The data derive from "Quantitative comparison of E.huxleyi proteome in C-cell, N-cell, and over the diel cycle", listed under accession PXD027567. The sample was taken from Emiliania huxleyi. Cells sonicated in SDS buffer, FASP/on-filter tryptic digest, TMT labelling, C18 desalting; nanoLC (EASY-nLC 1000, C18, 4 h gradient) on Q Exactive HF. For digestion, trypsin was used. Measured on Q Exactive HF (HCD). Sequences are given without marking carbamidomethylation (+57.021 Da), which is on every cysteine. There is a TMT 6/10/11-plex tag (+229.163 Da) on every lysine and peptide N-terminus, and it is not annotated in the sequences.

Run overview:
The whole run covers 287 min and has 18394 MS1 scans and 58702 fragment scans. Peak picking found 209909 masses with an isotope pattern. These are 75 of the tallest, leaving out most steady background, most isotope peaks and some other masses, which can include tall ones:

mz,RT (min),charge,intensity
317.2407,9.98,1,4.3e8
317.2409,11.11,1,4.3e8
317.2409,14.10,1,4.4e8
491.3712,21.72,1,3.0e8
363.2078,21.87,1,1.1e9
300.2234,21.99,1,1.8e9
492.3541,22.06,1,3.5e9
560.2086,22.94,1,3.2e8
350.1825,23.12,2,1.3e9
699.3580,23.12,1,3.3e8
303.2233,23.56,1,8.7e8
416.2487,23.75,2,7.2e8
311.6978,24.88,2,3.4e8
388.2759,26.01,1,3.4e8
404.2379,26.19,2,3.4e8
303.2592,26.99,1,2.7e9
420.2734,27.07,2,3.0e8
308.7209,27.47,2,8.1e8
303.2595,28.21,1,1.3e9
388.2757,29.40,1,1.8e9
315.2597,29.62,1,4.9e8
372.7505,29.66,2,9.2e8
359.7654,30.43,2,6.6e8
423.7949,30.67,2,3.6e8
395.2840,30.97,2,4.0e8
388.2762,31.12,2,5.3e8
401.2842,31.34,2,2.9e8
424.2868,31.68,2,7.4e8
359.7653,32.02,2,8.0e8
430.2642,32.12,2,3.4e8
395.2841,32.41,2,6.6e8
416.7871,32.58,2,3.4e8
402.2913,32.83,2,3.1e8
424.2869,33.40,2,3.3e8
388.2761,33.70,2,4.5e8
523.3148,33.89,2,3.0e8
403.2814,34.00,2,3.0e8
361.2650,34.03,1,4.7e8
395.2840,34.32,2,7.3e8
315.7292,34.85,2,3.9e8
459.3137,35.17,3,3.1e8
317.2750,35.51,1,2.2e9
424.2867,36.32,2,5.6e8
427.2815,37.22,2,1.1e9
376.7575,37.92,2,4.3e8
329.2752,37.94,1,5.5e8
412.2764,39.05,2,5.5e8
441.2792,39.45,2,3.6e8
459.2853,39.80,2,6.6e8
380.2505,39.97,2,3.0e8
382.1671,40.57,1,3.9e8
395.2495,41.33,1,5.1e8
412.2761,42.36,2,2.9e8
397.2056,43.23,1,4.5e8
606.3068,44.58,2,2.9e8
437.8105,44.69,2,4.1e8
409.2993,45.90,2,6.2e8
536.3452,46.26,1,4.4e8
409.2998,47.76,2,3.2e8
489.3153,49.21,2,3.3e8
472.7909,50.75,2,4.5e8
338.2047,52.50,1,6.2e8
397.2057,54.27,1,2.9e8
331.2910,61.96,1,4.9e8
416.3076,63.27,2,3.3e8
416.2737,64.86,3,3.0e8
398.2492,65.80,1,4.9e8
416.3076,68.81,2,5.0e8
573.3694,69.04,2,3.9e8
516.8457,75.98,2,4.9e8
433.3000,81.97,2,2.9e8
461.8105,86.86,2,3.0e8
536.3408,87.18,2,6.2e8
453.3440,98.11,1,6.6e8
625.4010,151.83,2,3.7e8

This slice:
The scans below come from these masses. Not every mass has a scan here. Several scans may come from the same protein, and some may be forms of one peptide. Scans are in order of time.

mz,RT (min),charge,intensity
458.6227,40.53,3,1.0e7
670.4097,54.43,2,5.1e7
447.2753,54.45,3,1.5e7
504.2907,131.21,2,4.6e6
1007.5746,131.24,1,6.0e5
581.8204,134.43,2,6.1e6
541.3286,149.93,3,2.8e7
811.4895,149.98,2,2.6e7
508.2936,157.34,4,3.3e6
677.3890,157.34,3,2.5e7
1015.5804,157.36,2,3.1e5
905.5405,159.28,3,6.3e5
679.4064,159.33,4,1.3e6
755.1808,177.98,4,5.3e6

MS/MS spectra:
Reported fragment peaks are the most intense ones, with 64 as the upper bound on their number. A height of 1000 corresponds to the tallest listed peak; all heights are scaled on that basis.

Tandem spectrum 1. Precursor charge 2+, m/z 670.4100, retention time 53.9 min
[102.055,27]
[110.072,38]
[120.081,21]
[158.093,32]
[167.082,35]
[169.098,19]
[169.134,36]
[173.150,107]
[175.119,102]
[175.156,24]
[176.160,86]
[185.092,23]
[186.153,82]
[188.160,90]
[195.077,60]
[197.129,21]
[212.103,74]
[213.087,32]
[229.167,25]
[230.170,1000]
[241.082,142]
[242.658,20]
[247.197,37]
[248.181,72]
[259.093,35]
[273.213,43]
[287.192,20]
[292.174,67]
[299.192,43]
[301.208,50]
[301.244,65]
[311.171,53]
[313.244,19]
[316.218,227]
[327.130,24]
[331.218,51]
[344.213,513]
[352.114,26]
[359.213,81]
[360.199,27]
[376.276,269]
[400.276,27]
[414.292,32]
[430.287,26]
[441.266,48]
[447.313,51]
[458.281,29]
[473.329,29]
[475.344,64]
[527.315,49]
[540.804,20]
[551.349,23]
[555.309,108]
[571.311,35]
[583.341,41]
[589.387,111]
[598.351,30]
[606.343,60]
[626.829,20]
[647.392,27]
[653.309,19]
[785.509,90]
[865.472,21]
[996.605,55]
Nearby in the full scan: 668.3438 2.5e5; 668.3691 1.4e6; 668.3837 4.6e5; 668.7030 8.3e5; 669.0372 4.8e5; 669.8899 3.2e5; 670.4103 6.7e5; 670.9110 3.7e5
Explained peaks: 376.276: y1+ +K | 475.344: y2+ +V | 589.387: y3+ +N | 785.509: y5+ +PV | 996.605: y7+ +PN | 344.213: b1+ +N | 441.266: b2+ +P | 555.309: b3+ +N | 865.472: b6+ +PVN | 316.218: a1+ | 527.315: a3+ | 311.171: int. NPV | 230.170: whole tag
Likeliest peptide: NPNPVNVK
Chance of being right: 99%
Source protein: Photosystem I reaction center subunit II (psaD, Q4G369)

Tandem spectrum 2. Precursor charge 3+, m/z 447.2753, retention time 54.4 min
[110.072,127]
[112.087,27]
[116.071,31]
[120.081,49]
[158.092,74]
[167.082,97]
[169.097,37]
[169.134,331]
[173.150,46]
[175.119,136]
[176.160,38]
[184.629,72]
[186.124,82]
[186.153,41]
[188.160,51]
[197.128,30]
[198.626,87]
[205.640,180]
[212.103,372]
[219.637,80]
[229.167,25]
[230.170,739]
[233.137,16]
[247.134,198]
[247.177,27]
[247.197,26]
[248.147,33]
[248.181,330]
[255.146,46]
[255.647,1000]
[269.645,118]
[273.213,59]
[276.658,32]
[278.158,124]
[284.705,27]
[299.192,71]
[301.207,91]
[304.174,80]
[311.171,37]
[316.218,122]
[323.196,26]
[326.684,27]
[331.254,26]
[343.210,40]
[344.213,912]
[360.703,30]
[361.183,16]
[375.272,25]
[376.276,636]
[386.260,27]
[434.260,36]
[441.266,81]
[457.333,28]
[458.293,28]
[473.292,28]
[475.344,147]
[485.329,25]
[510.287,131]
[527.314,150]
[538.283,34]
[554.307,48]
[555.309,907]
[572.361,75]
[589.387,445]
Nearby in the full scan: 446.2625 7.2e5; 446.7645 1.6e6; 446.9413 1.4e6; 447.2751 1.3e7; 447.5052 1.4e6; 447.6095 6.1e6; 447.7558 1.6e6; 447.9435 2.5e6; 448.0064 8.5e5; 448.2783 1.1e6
Same neutral mass as scan 1, in a different charge state and at about the same time. The peaks in common include scan 1's b1+, b2+, b3+, y1+, y2+ and y3+.
Explained peaks: 376.276: y1+ +K | 475.344: y2+ +V | 589.387: y3+ +N | 344.213: b1+ +N | 441.266: b2+ +P | 555.309: b3+ +N | 457.333: y2-H2O+ | 572.361: y3-NH3+ | 538.283: b3-NH3+ | 316.218: a1+ | 527.314: a3+ | 311.171: int. NPV | 230.170: whole tag
Likeliest peptide: NPNPVNVK
Chance of being right: 99%
Source protein: Photosystem I reaction center subunit II (psaD, Q4G369)

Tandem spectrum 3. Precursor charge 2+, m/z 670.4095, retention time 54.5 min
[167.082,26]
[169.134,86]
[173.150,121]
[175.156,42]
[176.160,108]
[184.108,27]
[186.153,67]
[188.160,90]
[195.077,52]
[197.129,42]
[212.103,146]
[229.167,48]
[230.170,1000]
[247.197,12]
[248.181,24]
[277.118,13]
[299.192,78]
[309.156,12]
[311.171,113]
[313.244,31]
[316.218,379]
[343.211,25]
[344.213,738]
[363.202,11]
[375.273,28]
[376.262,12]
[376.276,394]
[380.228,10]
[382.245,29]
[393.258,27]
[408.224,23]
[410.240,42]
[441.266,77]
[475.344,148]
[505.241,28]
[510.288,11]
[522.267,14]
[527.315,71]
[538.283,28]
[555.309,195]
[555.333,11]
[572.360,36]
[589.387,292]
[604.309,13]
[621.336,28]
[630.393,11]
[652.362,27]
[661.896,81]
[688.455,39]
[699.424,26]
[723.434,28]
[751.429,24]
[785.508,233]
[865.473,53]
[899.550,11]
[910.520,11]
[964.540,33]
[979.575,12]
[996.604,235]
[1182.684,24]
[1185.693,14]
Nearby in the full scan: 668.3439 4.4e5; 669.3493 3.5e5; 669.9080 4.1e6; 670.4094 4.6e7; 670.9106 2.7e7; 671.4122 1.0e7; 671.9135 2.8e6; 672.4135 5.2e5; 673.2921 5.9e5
The same neutral mass as scan 2, in a different charge state and at about the same time. Recurring here: scan 2's b1+, b2+, b3+, y1+, y2+ and y3+.
Explained peaks: 376.276: y1+ +K | 475.344: y2+ +V | 589.387: y3+ +N | 688.455: y4+ +V | 785.508: y5+ +P | 393.258: y5++ | 899.550: y6+ +N | 996.604: y7+ +P | 344.213: b1+ +N | 441.266: b2+ +P | 555.309: b3+ +N | 652.362: b4+ +P | 751.429: b5+ +V | 865.473: b6+ +N | 964.540: b7+ +V | 572.360: y3-NH3+ | 979.575: y7-NH3+ | 538.283: b3-NH3+ | 316.218: a1+ | 527.315: a3+ | 723.434: a5+ | 661.896: parent-NH3++ | 169.134: int. PV-CO | 184.108: int. PN-CO | 197.129: int. PV | 212.103: int. PN | 309.156: int. PNP | 311.171: int. NPV | 408.224: int. PNPV | 410.240: int. PVNV | 522.267: int. PNPVN | 621.336: int. PNPVNV | 230.170: whole tag
Likeliest peptide: NPNPVNVK
Chance of being right: 99%
Source protein: Photosystem I reaction center subunit II (psaD, Q4G369)

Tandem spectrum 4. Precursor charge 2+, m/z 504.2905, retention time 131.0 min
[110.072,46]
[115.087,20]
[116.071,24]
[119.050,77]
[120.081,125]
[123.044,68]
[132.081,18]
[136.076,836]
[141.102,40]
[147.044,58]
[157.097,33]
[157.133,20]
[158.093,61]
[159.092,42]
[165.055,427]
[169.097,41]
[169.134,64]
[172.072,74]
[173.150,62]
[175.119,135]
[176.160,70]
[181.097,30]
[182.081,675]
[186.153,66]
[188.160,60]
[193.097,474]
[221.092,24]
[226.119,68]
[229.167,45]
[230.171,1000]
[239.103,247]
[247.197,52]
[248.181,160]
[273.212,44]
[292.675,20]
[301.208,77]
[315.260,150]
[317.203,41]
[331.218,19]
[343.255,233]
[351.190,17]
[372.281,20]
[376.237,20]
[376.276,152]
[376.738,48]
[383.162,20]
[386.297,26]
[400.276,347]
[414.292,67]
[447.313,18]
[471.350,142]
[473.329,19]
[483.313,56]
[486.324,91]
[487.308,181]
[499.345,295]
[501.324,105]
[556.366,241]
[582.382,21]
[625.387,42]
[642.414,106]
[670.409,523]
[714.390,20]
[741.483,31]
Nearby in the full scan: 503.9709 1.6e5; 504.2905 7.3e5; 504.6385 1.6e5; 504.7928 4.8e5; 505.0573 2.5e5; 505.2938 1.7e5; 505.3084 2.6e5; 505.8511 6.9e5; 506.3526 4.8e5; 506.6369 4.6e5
Explained peaks: 182.081: y1+ +Y | 239.103: y2+ +G | 343.255: b1+ +I | 400.276: b2+ +G | 499.345: b3+ +V | 556.366: b4+ +G | 670.409: b5+ +N | 221.092: y2-H2O+ | 315.260: a1+ | 372.281: a2+ | 471.350: a3+ | 642.414: a5+ | 157.097: int. GV | 172.072: int. GN | 136.076: imm. Y | 230.171: whole tag
Likeliest peptide: IGVGNVGY
Chance of being right: 99%
Source protein: Photosystem I reaction center subunit II (psaD, Q4G369)

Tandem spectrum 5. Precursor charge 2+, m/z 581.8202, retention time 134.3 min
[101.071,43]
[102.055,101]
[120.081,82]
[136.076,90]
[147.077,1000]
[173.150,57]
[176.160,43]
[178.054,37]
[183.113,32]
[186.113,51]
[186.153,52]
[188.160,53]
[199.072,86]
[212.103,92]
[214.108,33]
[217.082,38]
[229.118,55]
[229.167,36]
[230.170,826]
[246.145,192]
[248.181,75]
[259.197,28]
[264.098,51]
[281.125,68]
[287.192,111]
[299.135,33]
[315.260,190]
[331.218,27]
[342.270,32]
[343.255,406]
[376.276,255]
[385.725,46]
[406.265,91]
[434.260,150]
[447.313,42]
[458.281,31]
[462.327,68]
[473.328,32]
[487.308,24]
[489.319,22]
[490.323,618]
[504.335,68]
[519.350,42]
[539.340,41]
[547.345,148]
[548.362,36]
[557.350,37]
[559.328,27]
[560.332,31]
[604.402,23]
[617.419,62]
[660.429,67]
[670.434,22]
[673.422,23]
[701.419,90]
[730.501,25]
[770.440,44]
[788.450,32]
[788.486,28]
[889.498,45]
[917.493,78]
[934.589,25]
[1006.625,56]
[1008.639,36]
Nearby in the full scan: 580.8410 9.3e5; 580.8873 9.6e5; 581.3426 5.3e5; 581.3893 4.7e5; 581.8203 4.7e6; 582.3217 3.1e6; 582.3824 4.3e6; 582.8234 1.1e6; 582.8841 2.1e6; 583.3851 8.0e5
Explained peaks: 147.077: y1+ +Q | 246.145: y2+ +V | 343.255: b1+ +I | 490.323: b2+ +F | 701.419: b4+ +PN | 788.450: b5+ +S | 917.493: b6+ +E | 229.118: y2-NH3+ | 770.440: b5-H2O+ | 315.260: a1+ | 462.327: a2+ | 673.422: a4+ | 889.498: a6+ | 199.072: int. SE-H2O | 212.103: int. PN | 217.082: int. SE | 281.125: int. PNS-H2O | 299.135: int. PNS | 101.071: imm. Q | 102.055: imm. E | 120.081: imm. F | 230.170: whole tag
Likeliest peptide: IFPNSEVQ
Chance of being right: 98%
Source protein: Photosystem I reaction center subunit II (psaD, Q4G369)

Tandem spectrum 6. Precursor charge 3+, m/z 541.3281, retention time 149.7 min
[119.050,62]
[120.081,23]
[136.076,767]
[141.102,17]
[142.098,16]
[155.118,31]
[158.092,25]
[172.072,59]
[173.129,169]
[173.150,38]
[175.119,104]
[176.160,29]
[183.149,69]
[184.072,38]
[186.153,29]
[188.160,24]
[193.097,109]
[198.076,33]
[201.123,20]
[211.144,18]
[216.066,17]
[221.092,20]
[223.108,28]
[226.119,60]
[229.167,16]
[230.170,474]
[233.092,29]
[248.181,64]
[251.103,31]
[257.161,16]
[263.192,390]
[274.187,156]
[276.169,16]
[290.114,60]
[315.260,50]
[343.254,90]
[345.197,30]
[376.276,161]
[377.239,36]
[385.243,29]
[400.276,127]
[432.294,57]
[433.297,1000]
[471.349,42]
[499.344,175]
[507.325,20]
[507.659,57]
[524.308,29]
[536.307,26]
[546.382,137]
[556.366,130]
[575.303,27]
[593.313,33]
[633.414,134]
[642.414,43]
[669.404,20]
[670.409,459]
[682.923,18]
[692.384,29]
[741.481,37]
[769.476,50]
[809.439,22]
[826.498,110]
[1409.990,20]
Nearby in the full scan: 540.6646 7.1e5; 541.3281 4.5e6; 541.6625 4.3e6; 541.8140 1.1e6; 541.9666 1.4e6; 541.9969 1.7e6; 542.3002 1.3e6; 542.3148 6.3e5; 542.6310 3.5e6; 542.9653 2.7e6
Against scan 4, the neutral mass is about 614.40 Da heavier. Recurring here: scan 4's b1+, b2+, b3+, b4+ and b5+.
Explained peaks: 376.276: y1+ +K | 433.297: y2+ +G | 546.382: y3+ +I | 633.414: y4+ +S | 343.254: b1+ +I | 400.276: b2+ +G | 499.344: b3+ +V | 556.366: b4+ +G | 670.409: b5+ +N | 769.476: b6+ +V | 826.498: b7+ +G | 315.260: a1+ | 471.349: a3+ | 642.414: a5+ | 741.481: a6+ | 172.072: int. GN | 173.129: int. SI-CO | 193.097: int. GY-CO | 201.123: int. SI | 221.092: int. GY | 223.108: int. YS-CO | 233.092: int. YS-H2O | 251.103: int. YS | 136.076: imm. Y | 230.170: whole tag
Likeliest peptide: IGVGNVGYSIGK
Chance of being right: 99%
Source protein: Photosystem I reaction center subunit II (psaD, Q4G369)

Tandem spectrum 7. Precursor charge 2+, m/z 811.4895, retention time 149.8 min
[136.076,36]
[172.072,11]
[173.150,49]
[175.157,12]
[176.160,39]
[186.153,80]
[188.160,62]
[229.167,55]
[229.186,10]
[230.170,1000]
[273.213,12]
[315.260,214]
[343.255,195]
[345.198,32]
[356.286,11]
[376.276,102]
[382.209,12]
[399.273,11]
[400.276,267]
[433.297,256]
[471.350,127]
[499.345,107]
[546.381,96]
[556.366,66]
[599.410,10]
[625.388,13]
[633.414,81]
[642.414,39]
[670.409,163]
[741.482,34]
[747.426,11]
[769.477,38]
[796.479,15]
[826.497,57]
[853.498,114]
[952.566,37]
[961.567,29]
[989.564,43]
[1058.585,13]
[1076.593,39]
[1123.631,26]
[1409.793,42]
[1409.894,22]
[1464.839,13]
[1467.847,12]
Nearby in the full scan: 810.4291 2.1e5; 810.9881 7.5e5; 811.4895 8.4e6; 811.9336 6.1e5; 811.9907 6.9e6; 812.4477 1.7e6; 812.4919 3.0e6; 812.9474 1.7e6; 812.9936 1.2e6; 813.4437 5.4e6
The same neutral mass as scan 6, at another charge and at about the same time. Recurring here: scan 6's b4+, b5+, b6+, b7+, y1+, y2+, y3+ and y4+.
Explained peaks: 376.276: y1+ +K | 433.297: y2+ +G | 546.381: y3+ +I | 633.414: y4+ +S | 796.479: y5+ +Y | 853.498: y6+ +G | 952.566: y7+ +V | 1123.631: y9+ +GN | 343.255: b1+ +I | 400.276: b2+ +G | 499.345: b3+ +V | 556.366: b4+ +G | 670.409: b5+ +N | 769.477: b6+ +V | 826.497: b7+ +G | 989.564: b8+ +Y | 1076.593: b9+ +S | 1058.585: b9-H2O+ | 315.260: a1+ | 471.350: a3+ | 642.414: a5+ | 741.482: a6+ | 961.567: a8+ | 172.072: int. GN | 136.076: imm. Y | 230.170: whole tag
Likeliest peptide: IGVGNVGYSIGK
Chance of being right: 99%
Source protein: Photosystem I reaction center subunit II (psaD, Q4G369)

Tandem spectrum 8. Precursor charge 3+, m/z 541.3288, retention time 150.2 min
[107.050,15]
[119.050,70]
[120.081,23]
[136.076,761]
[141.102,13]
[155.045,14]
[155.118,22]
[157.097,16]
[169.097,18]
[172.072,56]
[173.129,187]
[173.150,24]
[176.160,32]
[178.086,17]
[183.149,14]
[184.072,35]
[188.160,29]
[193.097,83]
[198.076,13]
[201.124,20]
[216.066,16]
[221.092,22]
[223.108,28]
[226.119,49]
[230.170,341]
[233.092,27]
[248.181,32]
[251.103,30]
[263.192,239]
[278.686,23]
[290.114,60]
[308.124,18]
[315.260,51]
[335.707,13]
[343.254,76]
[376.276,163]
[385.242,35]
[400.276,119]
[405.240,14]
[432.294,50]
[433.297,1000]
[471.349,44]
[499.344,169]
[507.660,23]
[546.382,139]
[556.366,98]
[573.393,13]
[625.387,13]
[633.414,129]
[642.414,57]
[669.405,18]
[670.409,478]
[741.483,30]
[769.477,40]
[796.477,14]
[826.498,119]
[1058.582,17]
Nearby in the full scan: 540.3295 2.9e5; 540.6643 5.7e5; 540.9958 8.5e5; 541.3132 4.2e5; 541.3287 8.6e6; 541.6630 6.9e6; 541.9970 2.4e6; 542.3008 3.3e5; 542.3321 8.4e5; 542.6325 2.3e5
Same neutral mass as scan 7, at another charge and at about the same time. Shared peaks include scan 7's b5+, b6+, b7+, y1+, y2+, y3+, y4+ and y5+.
Explained peaks: 376.276: y1+ +K | 433.297: y2+ +G | 546.382: y3+ +I | 633.414: y4+ +S | 796.477: y5+ +Y | 343.254: b1+ +I | 400.276: b2+ +G | 499.344: b3+ +V | 556.366: b4+ +G | 670.409: b5+ +N | 769.477: b6+ +V | 826.498: b7+ +G | 1058.582: b9-H2O+ | 315.260: a1+ | 471.349: a3+ | 642.414: a5+ | 741.483: a6+ | 157.097: int. GV | 172.072: int. GN | 173.129: int. SI-CO | 193.097: int. GY-CO | 201.124: int. SI | 221.092: int. GY | 223.108: int. YS-CO | 233.092: int. YS-H2O | 251.103: int. YS | 290.114: int. GYS-H2O | 308.124: int. GYS | 136.076: imm. Y | 230.170: whole tag
Likeliest peptide: IGVGNVGYSIGK
Chance of being right: 99%
Source protein: Photosystem I reaction center subunit II (psaD, Q4G369)

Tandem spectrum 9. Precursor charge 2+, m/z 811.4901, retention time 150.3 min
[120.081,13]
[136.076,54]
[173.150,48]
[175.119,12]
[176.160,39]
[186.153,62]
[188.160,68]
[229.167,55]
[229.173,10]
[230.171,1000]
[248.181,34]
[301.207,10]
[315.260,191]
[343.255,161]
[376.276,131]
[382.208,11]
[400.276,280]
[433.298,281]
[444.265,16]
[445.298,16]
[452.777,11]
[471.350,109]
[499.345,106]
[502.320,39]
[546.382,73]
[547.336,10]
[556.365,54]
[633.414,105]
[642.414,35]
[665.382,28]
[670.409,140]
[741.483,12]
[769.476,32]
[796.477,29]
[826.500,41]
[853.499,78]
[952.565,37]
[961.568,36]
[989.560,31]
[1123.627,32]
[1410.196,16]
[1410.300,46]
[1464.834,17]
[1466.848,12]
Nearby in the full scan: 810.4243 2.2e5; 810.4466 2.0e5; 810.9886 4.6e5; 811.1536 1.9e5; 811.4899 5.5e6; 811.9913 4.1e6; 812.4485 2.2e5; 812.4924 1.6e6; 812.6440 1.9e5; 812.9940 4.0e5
Same neutral mass as scan 8, at another charge and at about the same time. Recurring here: that scan's b5+, b6+, b7+, y1+, y2+, y3+, y4+ and y5+.
Explained peaks: 376.276: y1+ +K | 433.298: y2+ +G | 546.382: y3+ +I | 633.414: y4+ +S | 796.477: y5+ +Y | 853.499: y6+ +G | 952.565: y7+ +V | 1123.627: y9+ +GN | 343.255: b1+ +I | 400.276: b2+ +G | 499.345: b3+ +V | 556.365: b4+ +G | 670.409: b5+ +N | 769.476: b6+ +V | 826.500: b7+ +G | 989.560: b8+ +Y | 315.260: a1+ | 471.350: a3+ | 642.414: a5+ | 741.483: a6+ | 961.568: a8+ | 136.076: imm. Y | 230.171: whole tag
Likeliest peptide: IGVGNVGYSIGK
Chance of being right: 99%
Source protein: Photosystem I reaction center subunit II (psaD, Q4G369)

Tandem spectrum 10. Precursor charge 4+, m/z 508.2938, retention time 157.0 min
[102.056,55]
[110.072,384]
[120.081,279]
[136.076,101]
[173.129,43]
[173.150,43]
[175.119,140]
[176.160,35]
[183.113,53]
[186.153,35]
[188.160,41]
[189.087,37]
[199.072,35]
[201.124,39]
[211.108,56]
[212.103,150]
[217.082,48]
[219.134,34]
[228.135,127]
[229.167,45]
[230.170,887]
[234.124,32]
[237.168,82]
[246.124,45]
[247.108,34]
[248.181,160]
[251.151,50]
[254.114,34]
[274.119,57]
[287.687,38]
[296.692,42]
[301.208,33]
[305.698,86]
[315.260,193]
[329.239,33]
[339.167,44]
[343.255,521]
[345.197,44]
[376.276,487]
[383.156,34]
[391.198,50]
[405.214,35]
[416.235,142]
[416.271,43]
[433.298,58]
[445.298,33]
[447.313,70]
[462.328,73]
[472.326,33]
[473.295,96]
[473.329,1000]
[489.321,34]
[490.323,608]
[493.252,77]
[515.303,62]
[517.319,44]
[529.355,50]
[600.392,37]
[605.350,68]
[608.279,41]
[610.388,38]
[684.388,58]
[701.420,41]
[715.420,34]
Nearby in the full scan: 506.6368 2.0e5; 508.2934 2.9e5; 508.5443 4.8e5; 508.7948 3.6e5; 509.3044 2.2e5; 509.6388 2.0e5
Relative to scan 5, the neutral mass is about 867.52 Da heavier. Shared peaks include that scan's b1+, b2+ and b4+.
Explained peaks: 376.276: y1+ +K | 473.329: y2+ +P | 237.168: y2++ | 610.388: y3+ +H | 305.698: y3++ | 343.255: b1+ +I | 490.323: b2+ +F | 701.420: b4+ +PN | 684.388: b4-NH3+ | 315.260: a1+ | 462.328: a2+ | 189.087: int. SE-CO | 199.072: int. SE-H2O | 212.103: int. PN | 217.082: int. SE | 228.135: int. VQ | 251.151: int. LH | 391.198: int. VQY | 405.214: int. QYL | 102.056: imm. E | 110.072: imm. H | 120.081: imm. F | 136.076: imm. Y | 230.170: whole tag
Likeliest peptide: IFPNSEVQYLHPK
Chance of being right: 98%
Source protein: Photosystem I reaction center subunit II (psaD, Q4G369)

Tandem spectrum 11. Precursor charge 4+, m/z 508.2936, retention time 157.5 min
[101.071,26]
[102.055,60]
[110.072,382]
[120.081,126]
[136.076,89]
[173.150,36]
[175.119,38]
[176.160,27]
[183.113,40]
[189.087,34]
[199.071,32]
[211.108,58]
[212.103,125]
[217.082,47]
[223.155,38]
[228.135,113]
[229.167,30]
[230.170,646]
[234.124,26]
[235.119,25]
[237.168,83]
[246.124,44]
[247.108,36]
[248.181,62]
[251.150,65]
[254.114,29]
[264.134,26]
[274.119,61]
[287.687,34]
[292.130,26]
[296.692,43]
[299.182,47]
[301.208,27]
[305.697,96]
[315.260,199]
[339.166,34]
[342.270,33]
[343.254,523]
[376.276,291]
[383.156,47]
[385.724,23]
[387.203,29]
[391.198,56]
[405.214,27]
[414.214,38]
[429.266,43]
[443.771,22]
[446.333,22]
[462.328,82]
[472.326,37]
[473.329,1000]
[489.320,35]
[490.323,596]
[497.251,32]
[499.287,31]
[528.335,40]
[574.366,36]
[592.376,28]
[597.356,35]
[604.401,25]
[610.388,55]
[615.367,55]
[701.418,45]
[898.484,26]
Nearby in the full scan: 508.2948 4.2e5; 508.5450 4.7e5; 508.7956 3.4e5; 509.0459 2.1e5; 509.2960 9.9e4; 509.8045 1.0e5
The same precursor as scan 10. The peaks in common include scan 10's b1+, b2+, b4+, y1+, y2+, y2++, y3+ and y3++.
Explained peaks: 376.276: y1+ +K | 473.329: y2+ +P | 237.168: y2++ | 610.388: y3+ +H | 305.697: y3++ | 443.771: y5++ +YL | 343.254: b1+ +I | 490.323: b2+ +F | 701.418: b4+ +PN | 592.376: y3-H2O+ | 499.287: y6-NH3++ | 315.260: a1+ | 462.328: a2+ | 189.087: int. SE-CO | 199.071: int. SE-H2O | 212.103: int. PN | 217.082: int. SE | 223.155: int. LH-CO | 228.135: int. VQ | 235.119: int. HP | 251.150: int. LH | 264.134: int. QY-CO | 292.130: int. QY | 391.198: int. VQY | 405.214: int. QYL | 414.214: int. YLH | 101.071: imm. Q | 102.055: imm. E | 110.072: imm. H | 120.081: imm. F | 136.076: imm. Y | 230.170: whole tag
Likeliest peptide: IFPNSEVQYLHPK
Chance of being right: 99%
Source protein: Photosystem I reaction center subunit II (psaD, Q4G369)

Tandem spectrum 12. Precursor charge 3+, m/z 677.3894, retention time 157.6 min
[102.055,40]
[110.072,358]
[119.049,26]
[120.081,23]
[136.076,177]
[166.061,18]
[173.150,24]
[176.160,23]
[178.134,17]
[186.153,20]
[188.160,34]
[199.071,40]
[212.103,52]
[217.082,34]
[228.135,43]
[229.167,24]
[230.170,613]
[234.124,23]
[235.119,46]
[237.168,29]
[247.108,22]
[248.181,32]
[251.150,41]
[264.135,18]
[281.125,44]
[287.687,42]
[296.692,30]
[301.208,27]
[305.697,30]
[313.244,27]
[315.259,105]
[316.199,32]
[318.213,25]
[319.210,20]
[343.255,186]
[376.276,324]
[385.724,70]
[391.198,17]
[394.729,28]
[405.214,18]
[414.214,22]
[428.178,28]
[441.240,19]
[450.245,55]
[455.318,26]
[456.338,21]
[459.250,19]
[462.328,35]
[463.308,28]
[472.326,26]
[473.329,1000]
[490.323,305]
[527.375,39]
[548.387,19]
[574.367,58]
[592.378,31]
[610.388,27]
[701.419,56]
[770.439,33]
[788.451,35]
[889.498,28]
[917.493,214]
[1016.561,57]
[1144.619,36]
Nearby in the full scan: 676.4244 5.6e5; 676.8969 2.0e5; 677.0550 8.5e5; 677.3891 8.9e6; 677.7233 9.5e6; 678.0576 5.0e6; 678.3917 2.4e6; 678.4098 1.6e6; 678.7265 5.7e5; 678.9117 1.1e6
The same neutral mass as scan 10, at another charge. Recurring here: that scan's b1+, b2+, b4+, y1+, y2+, y2++, y3+ and y3++.
Explained peaks: 376.276: y1+ +K | 473.329: y2+ +P | 237.168: y2++ | 610.388: y3+ +H | 305.697: y3++ | 343.255: b1+ +I | 490.323: b2+ +F | 701.419: b4+ +PN | 788.451: b5+ +S | 917.493: b6+ +E | 1016.561: b7+ +V | 1144.619: b8+ +Q | 455.318: y2-H2O+ | 592.378: y3-H2O+ | 770.439: b5-H2O+ | 315.259: a1+ | 462.328: a2+ | 889.498: a6+ | 199.071: int. SE-H2O | 212.103: int. PN | 217.082: int. SE | 228.135: int. VQ | 235.119: int. HP | 251.150: int. LH | 391.198: int. VQY | 405.214: int. QYL | 414.214: int. YLH | 428.178: int. PNSE | 102.055: imm. E | 110.072: imm. H | 120.081: imm. F | 136.076: imm. Y | 230.170: whole tag
Likeliest peptide: IFPNSEVQYLHPK
Chance of being right: 99%
Source protein: Photosystem I reaction center subunit II (psaD, Q4G369)

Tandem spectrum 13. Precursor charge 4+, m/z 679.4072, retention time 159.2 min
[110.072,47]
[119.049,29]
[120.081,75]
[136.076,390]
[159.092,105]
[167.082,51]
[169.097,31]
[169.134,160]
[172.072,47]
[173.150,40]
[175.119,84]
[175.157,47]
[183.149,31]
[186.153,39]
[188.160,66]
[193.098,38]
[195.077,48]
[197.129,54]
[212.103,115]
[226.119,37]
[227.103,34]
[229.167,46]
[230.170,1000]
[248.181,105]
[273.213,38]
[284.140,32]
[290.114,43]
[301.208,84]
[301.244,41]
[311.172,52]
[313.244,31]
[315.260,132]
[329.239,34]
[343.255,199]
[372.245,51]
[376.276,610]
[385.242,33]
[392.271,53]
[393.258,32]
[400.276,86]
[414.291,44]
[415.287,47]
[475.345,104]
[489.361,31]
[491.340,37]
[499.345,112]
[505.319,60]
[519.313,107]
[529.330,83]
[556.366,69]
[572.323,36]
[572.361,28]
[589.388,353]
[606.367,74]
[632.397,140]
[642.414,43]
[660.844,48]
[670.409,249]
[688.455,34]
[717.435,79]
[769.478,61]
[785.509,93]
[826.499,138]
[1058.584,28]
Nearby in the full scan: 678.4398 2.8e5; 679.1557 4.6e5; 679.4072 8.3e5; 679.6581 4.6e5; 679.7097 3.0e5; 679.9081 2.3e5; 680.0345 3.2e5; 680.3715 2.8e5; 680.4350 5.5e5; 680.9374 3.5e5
Explained peaks: 376.276: y1+ +K | 475.345: y2+ +V | 589.388: y3+ +N | 688.455: y4+ +V | 785.509: y5+ +P | 393.258: y5++ | 343.255: b1+ +I | 400.276: b2+ +G | 499.345: b3+ +V | 556.366: b4+ +G | 670.409: b5+ +N | 769.478: b6+ +V | 826.499: b7+ +G | 572.361: y3-NH3+ | 1058.584: b9-H2O+ | 315.260: a1+ | 642.414: a5+ | 169.134: int. PV-CO | 172.072: int. GN | 197.129: int. PV | 212.103: int. NP | 311.172: int. NPV | 415.287: int. GK | 529.330: int. GKN | 136.076: imm. Y | 230.170: whole tag
Likeliest peptide: IGVGNVGYSIGKNPNPVNVK as its M+1 isotope
Chance of being right: 99%
Source protein: Photosystem I reaction center subunit II (psaD, Q4G369)

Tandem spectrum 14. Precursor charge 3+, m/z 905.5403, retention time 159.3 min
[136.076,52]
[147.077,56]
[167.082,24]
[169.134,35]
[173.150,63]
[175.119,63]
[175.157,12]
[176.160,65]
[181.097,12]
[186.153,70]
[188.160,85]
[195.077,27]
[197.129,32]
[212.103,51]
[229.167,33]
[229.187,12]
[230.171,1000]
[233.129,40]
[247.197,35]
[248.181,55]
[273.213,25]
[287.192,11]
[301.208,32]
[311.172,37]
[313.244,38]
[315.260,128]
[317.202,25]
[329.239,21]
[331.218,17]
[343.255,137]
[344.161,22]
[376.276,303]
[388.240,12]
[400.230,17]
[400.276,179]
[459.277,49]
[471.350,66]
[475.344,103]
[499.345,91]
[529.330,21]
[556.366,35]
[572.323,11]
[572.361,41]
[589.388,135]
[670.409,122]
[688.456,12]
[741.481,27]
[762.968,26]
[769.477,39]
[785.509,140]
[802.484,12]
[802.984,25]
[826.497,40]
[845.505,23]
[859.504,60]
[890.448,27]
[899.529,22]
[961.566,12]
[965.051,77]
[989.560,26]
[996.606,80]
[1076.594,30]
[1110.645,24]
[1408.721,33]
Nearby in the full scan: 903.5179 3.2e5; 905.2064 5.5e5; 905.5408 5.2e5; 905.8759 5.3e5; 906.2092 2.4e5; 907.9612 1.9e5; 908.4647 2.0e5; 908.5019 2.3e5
Explained peaks: 376.276: y1+ +K | 475.344: y2+ +V | 589.388: y3+ +N | 688.456: y4+ +V | 785.509: y5+ +P | 996.606: y7+ +PN | 1110.645: y8+ +N | 762.968: y10++ +GK | 343.255: b1+ +I | 400.276: b2+ +G | 499.345: b3+ +V | 556.366: b4+ +G | 670.409: b5+ +N | 769.477: b6+ +V | 826.497: b7+ +G | 989.560: b8+ +Y | 1076.594: b9+ +S | 802.484: b12++ +IGK | 859.504: b13++ +N | 965.051: b15++ +PN | 572.361: y3-NH3+ | 315.260: a1+ | 471.350: a3+ | 741.481: a6+ | 961.566: a8+ | 899.529: parent-NH3+++ | 169.134: int. PV-CO | 197.129: int. PV | 212.103: int. NP | 311.172: int. NPV | 529.330: int. GKN | 136.076: imm. Y | 230.171: whole tag | 802.984: b12++ isotope
Likeliest peptide: IGVGNVGYSIGKNPNPVNVK as its M+1 isotope
Chance of being right: 99%
Source protein: Photosystem I reaction center subunit II (psaD, Q4G369)

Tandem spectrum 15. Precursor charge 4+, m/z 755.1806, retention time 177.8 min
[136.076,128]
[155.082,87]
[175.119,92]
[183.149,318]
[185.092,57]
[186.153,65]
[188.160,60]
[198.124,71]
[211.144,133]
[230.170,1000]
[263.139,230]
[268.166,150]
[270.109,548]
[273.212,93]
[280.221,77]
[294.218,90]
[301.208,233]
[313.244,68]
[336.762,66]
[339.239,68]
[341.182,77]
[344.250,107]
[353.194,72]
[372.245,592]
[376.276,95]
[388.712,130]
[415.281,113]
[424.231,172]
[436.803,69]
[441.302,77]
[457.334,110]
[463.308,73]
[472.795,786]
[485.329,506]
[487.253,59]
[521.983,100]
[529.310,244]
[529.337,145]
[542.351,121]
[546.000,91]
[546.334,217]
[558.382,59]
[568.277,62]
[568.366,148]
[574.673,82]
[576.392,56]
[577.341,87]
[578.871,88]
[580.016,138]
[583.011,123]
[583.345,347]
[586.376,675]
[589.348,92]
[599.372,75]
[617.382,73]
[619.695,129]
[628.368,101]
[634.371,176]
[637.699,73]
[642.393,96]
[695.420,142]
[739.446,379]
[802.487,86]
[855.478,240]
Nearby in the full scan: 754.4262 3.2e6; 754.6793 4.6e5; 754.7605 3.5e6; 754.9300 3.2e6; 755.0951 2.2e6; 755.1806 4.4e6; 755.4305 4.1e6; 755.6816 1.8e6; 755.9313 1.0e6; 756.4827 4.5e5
Explained peaks: no assignments
Likeliest peptide: not identified

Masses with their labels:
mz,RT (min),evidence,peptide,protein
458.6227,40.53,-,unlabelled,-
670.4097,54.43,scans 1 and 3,NPNPVNVK,psaD
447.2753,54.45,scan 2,NPNPVNVK,psaD
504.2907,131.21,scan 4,IGVGNVGY,psaD
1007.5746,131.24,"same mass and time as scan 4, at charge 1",IGVGNVGY,psaD
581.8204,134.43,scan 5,IFPNSEVQ,psaD
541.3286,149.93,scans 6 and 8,IGVGNVGYSIGK,psaD
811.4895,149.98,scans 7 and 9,IGVGNVGYSIGK,psaD
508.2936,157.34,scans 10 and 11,IFPNSEVQYLHPK,psaD
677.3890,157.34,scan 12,IFPNSEVQYLHPK,psaD
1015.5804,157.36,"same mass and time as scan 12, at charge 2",IFPNSEVQYLHPK,psaD
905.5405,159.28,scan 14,IGVGNVGYSIGKNPNPVNVK as its M+1 isotope,psaD
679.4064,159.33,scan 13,IGVGNVGYSIGKNPNPVNVK as its M+1 isotope,psaD
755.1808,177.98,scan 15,unlabelled,-

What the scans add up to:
- Scans 1, 2, 3, 4, 5, 6, 7, 8, 9, 10, 11, 12, 13 and 14: 6 peptides of Photosystem I reaction center subunit II (psaD, Q4G369). These scans cover residues 90-102 and 115-134 of its 142 residues.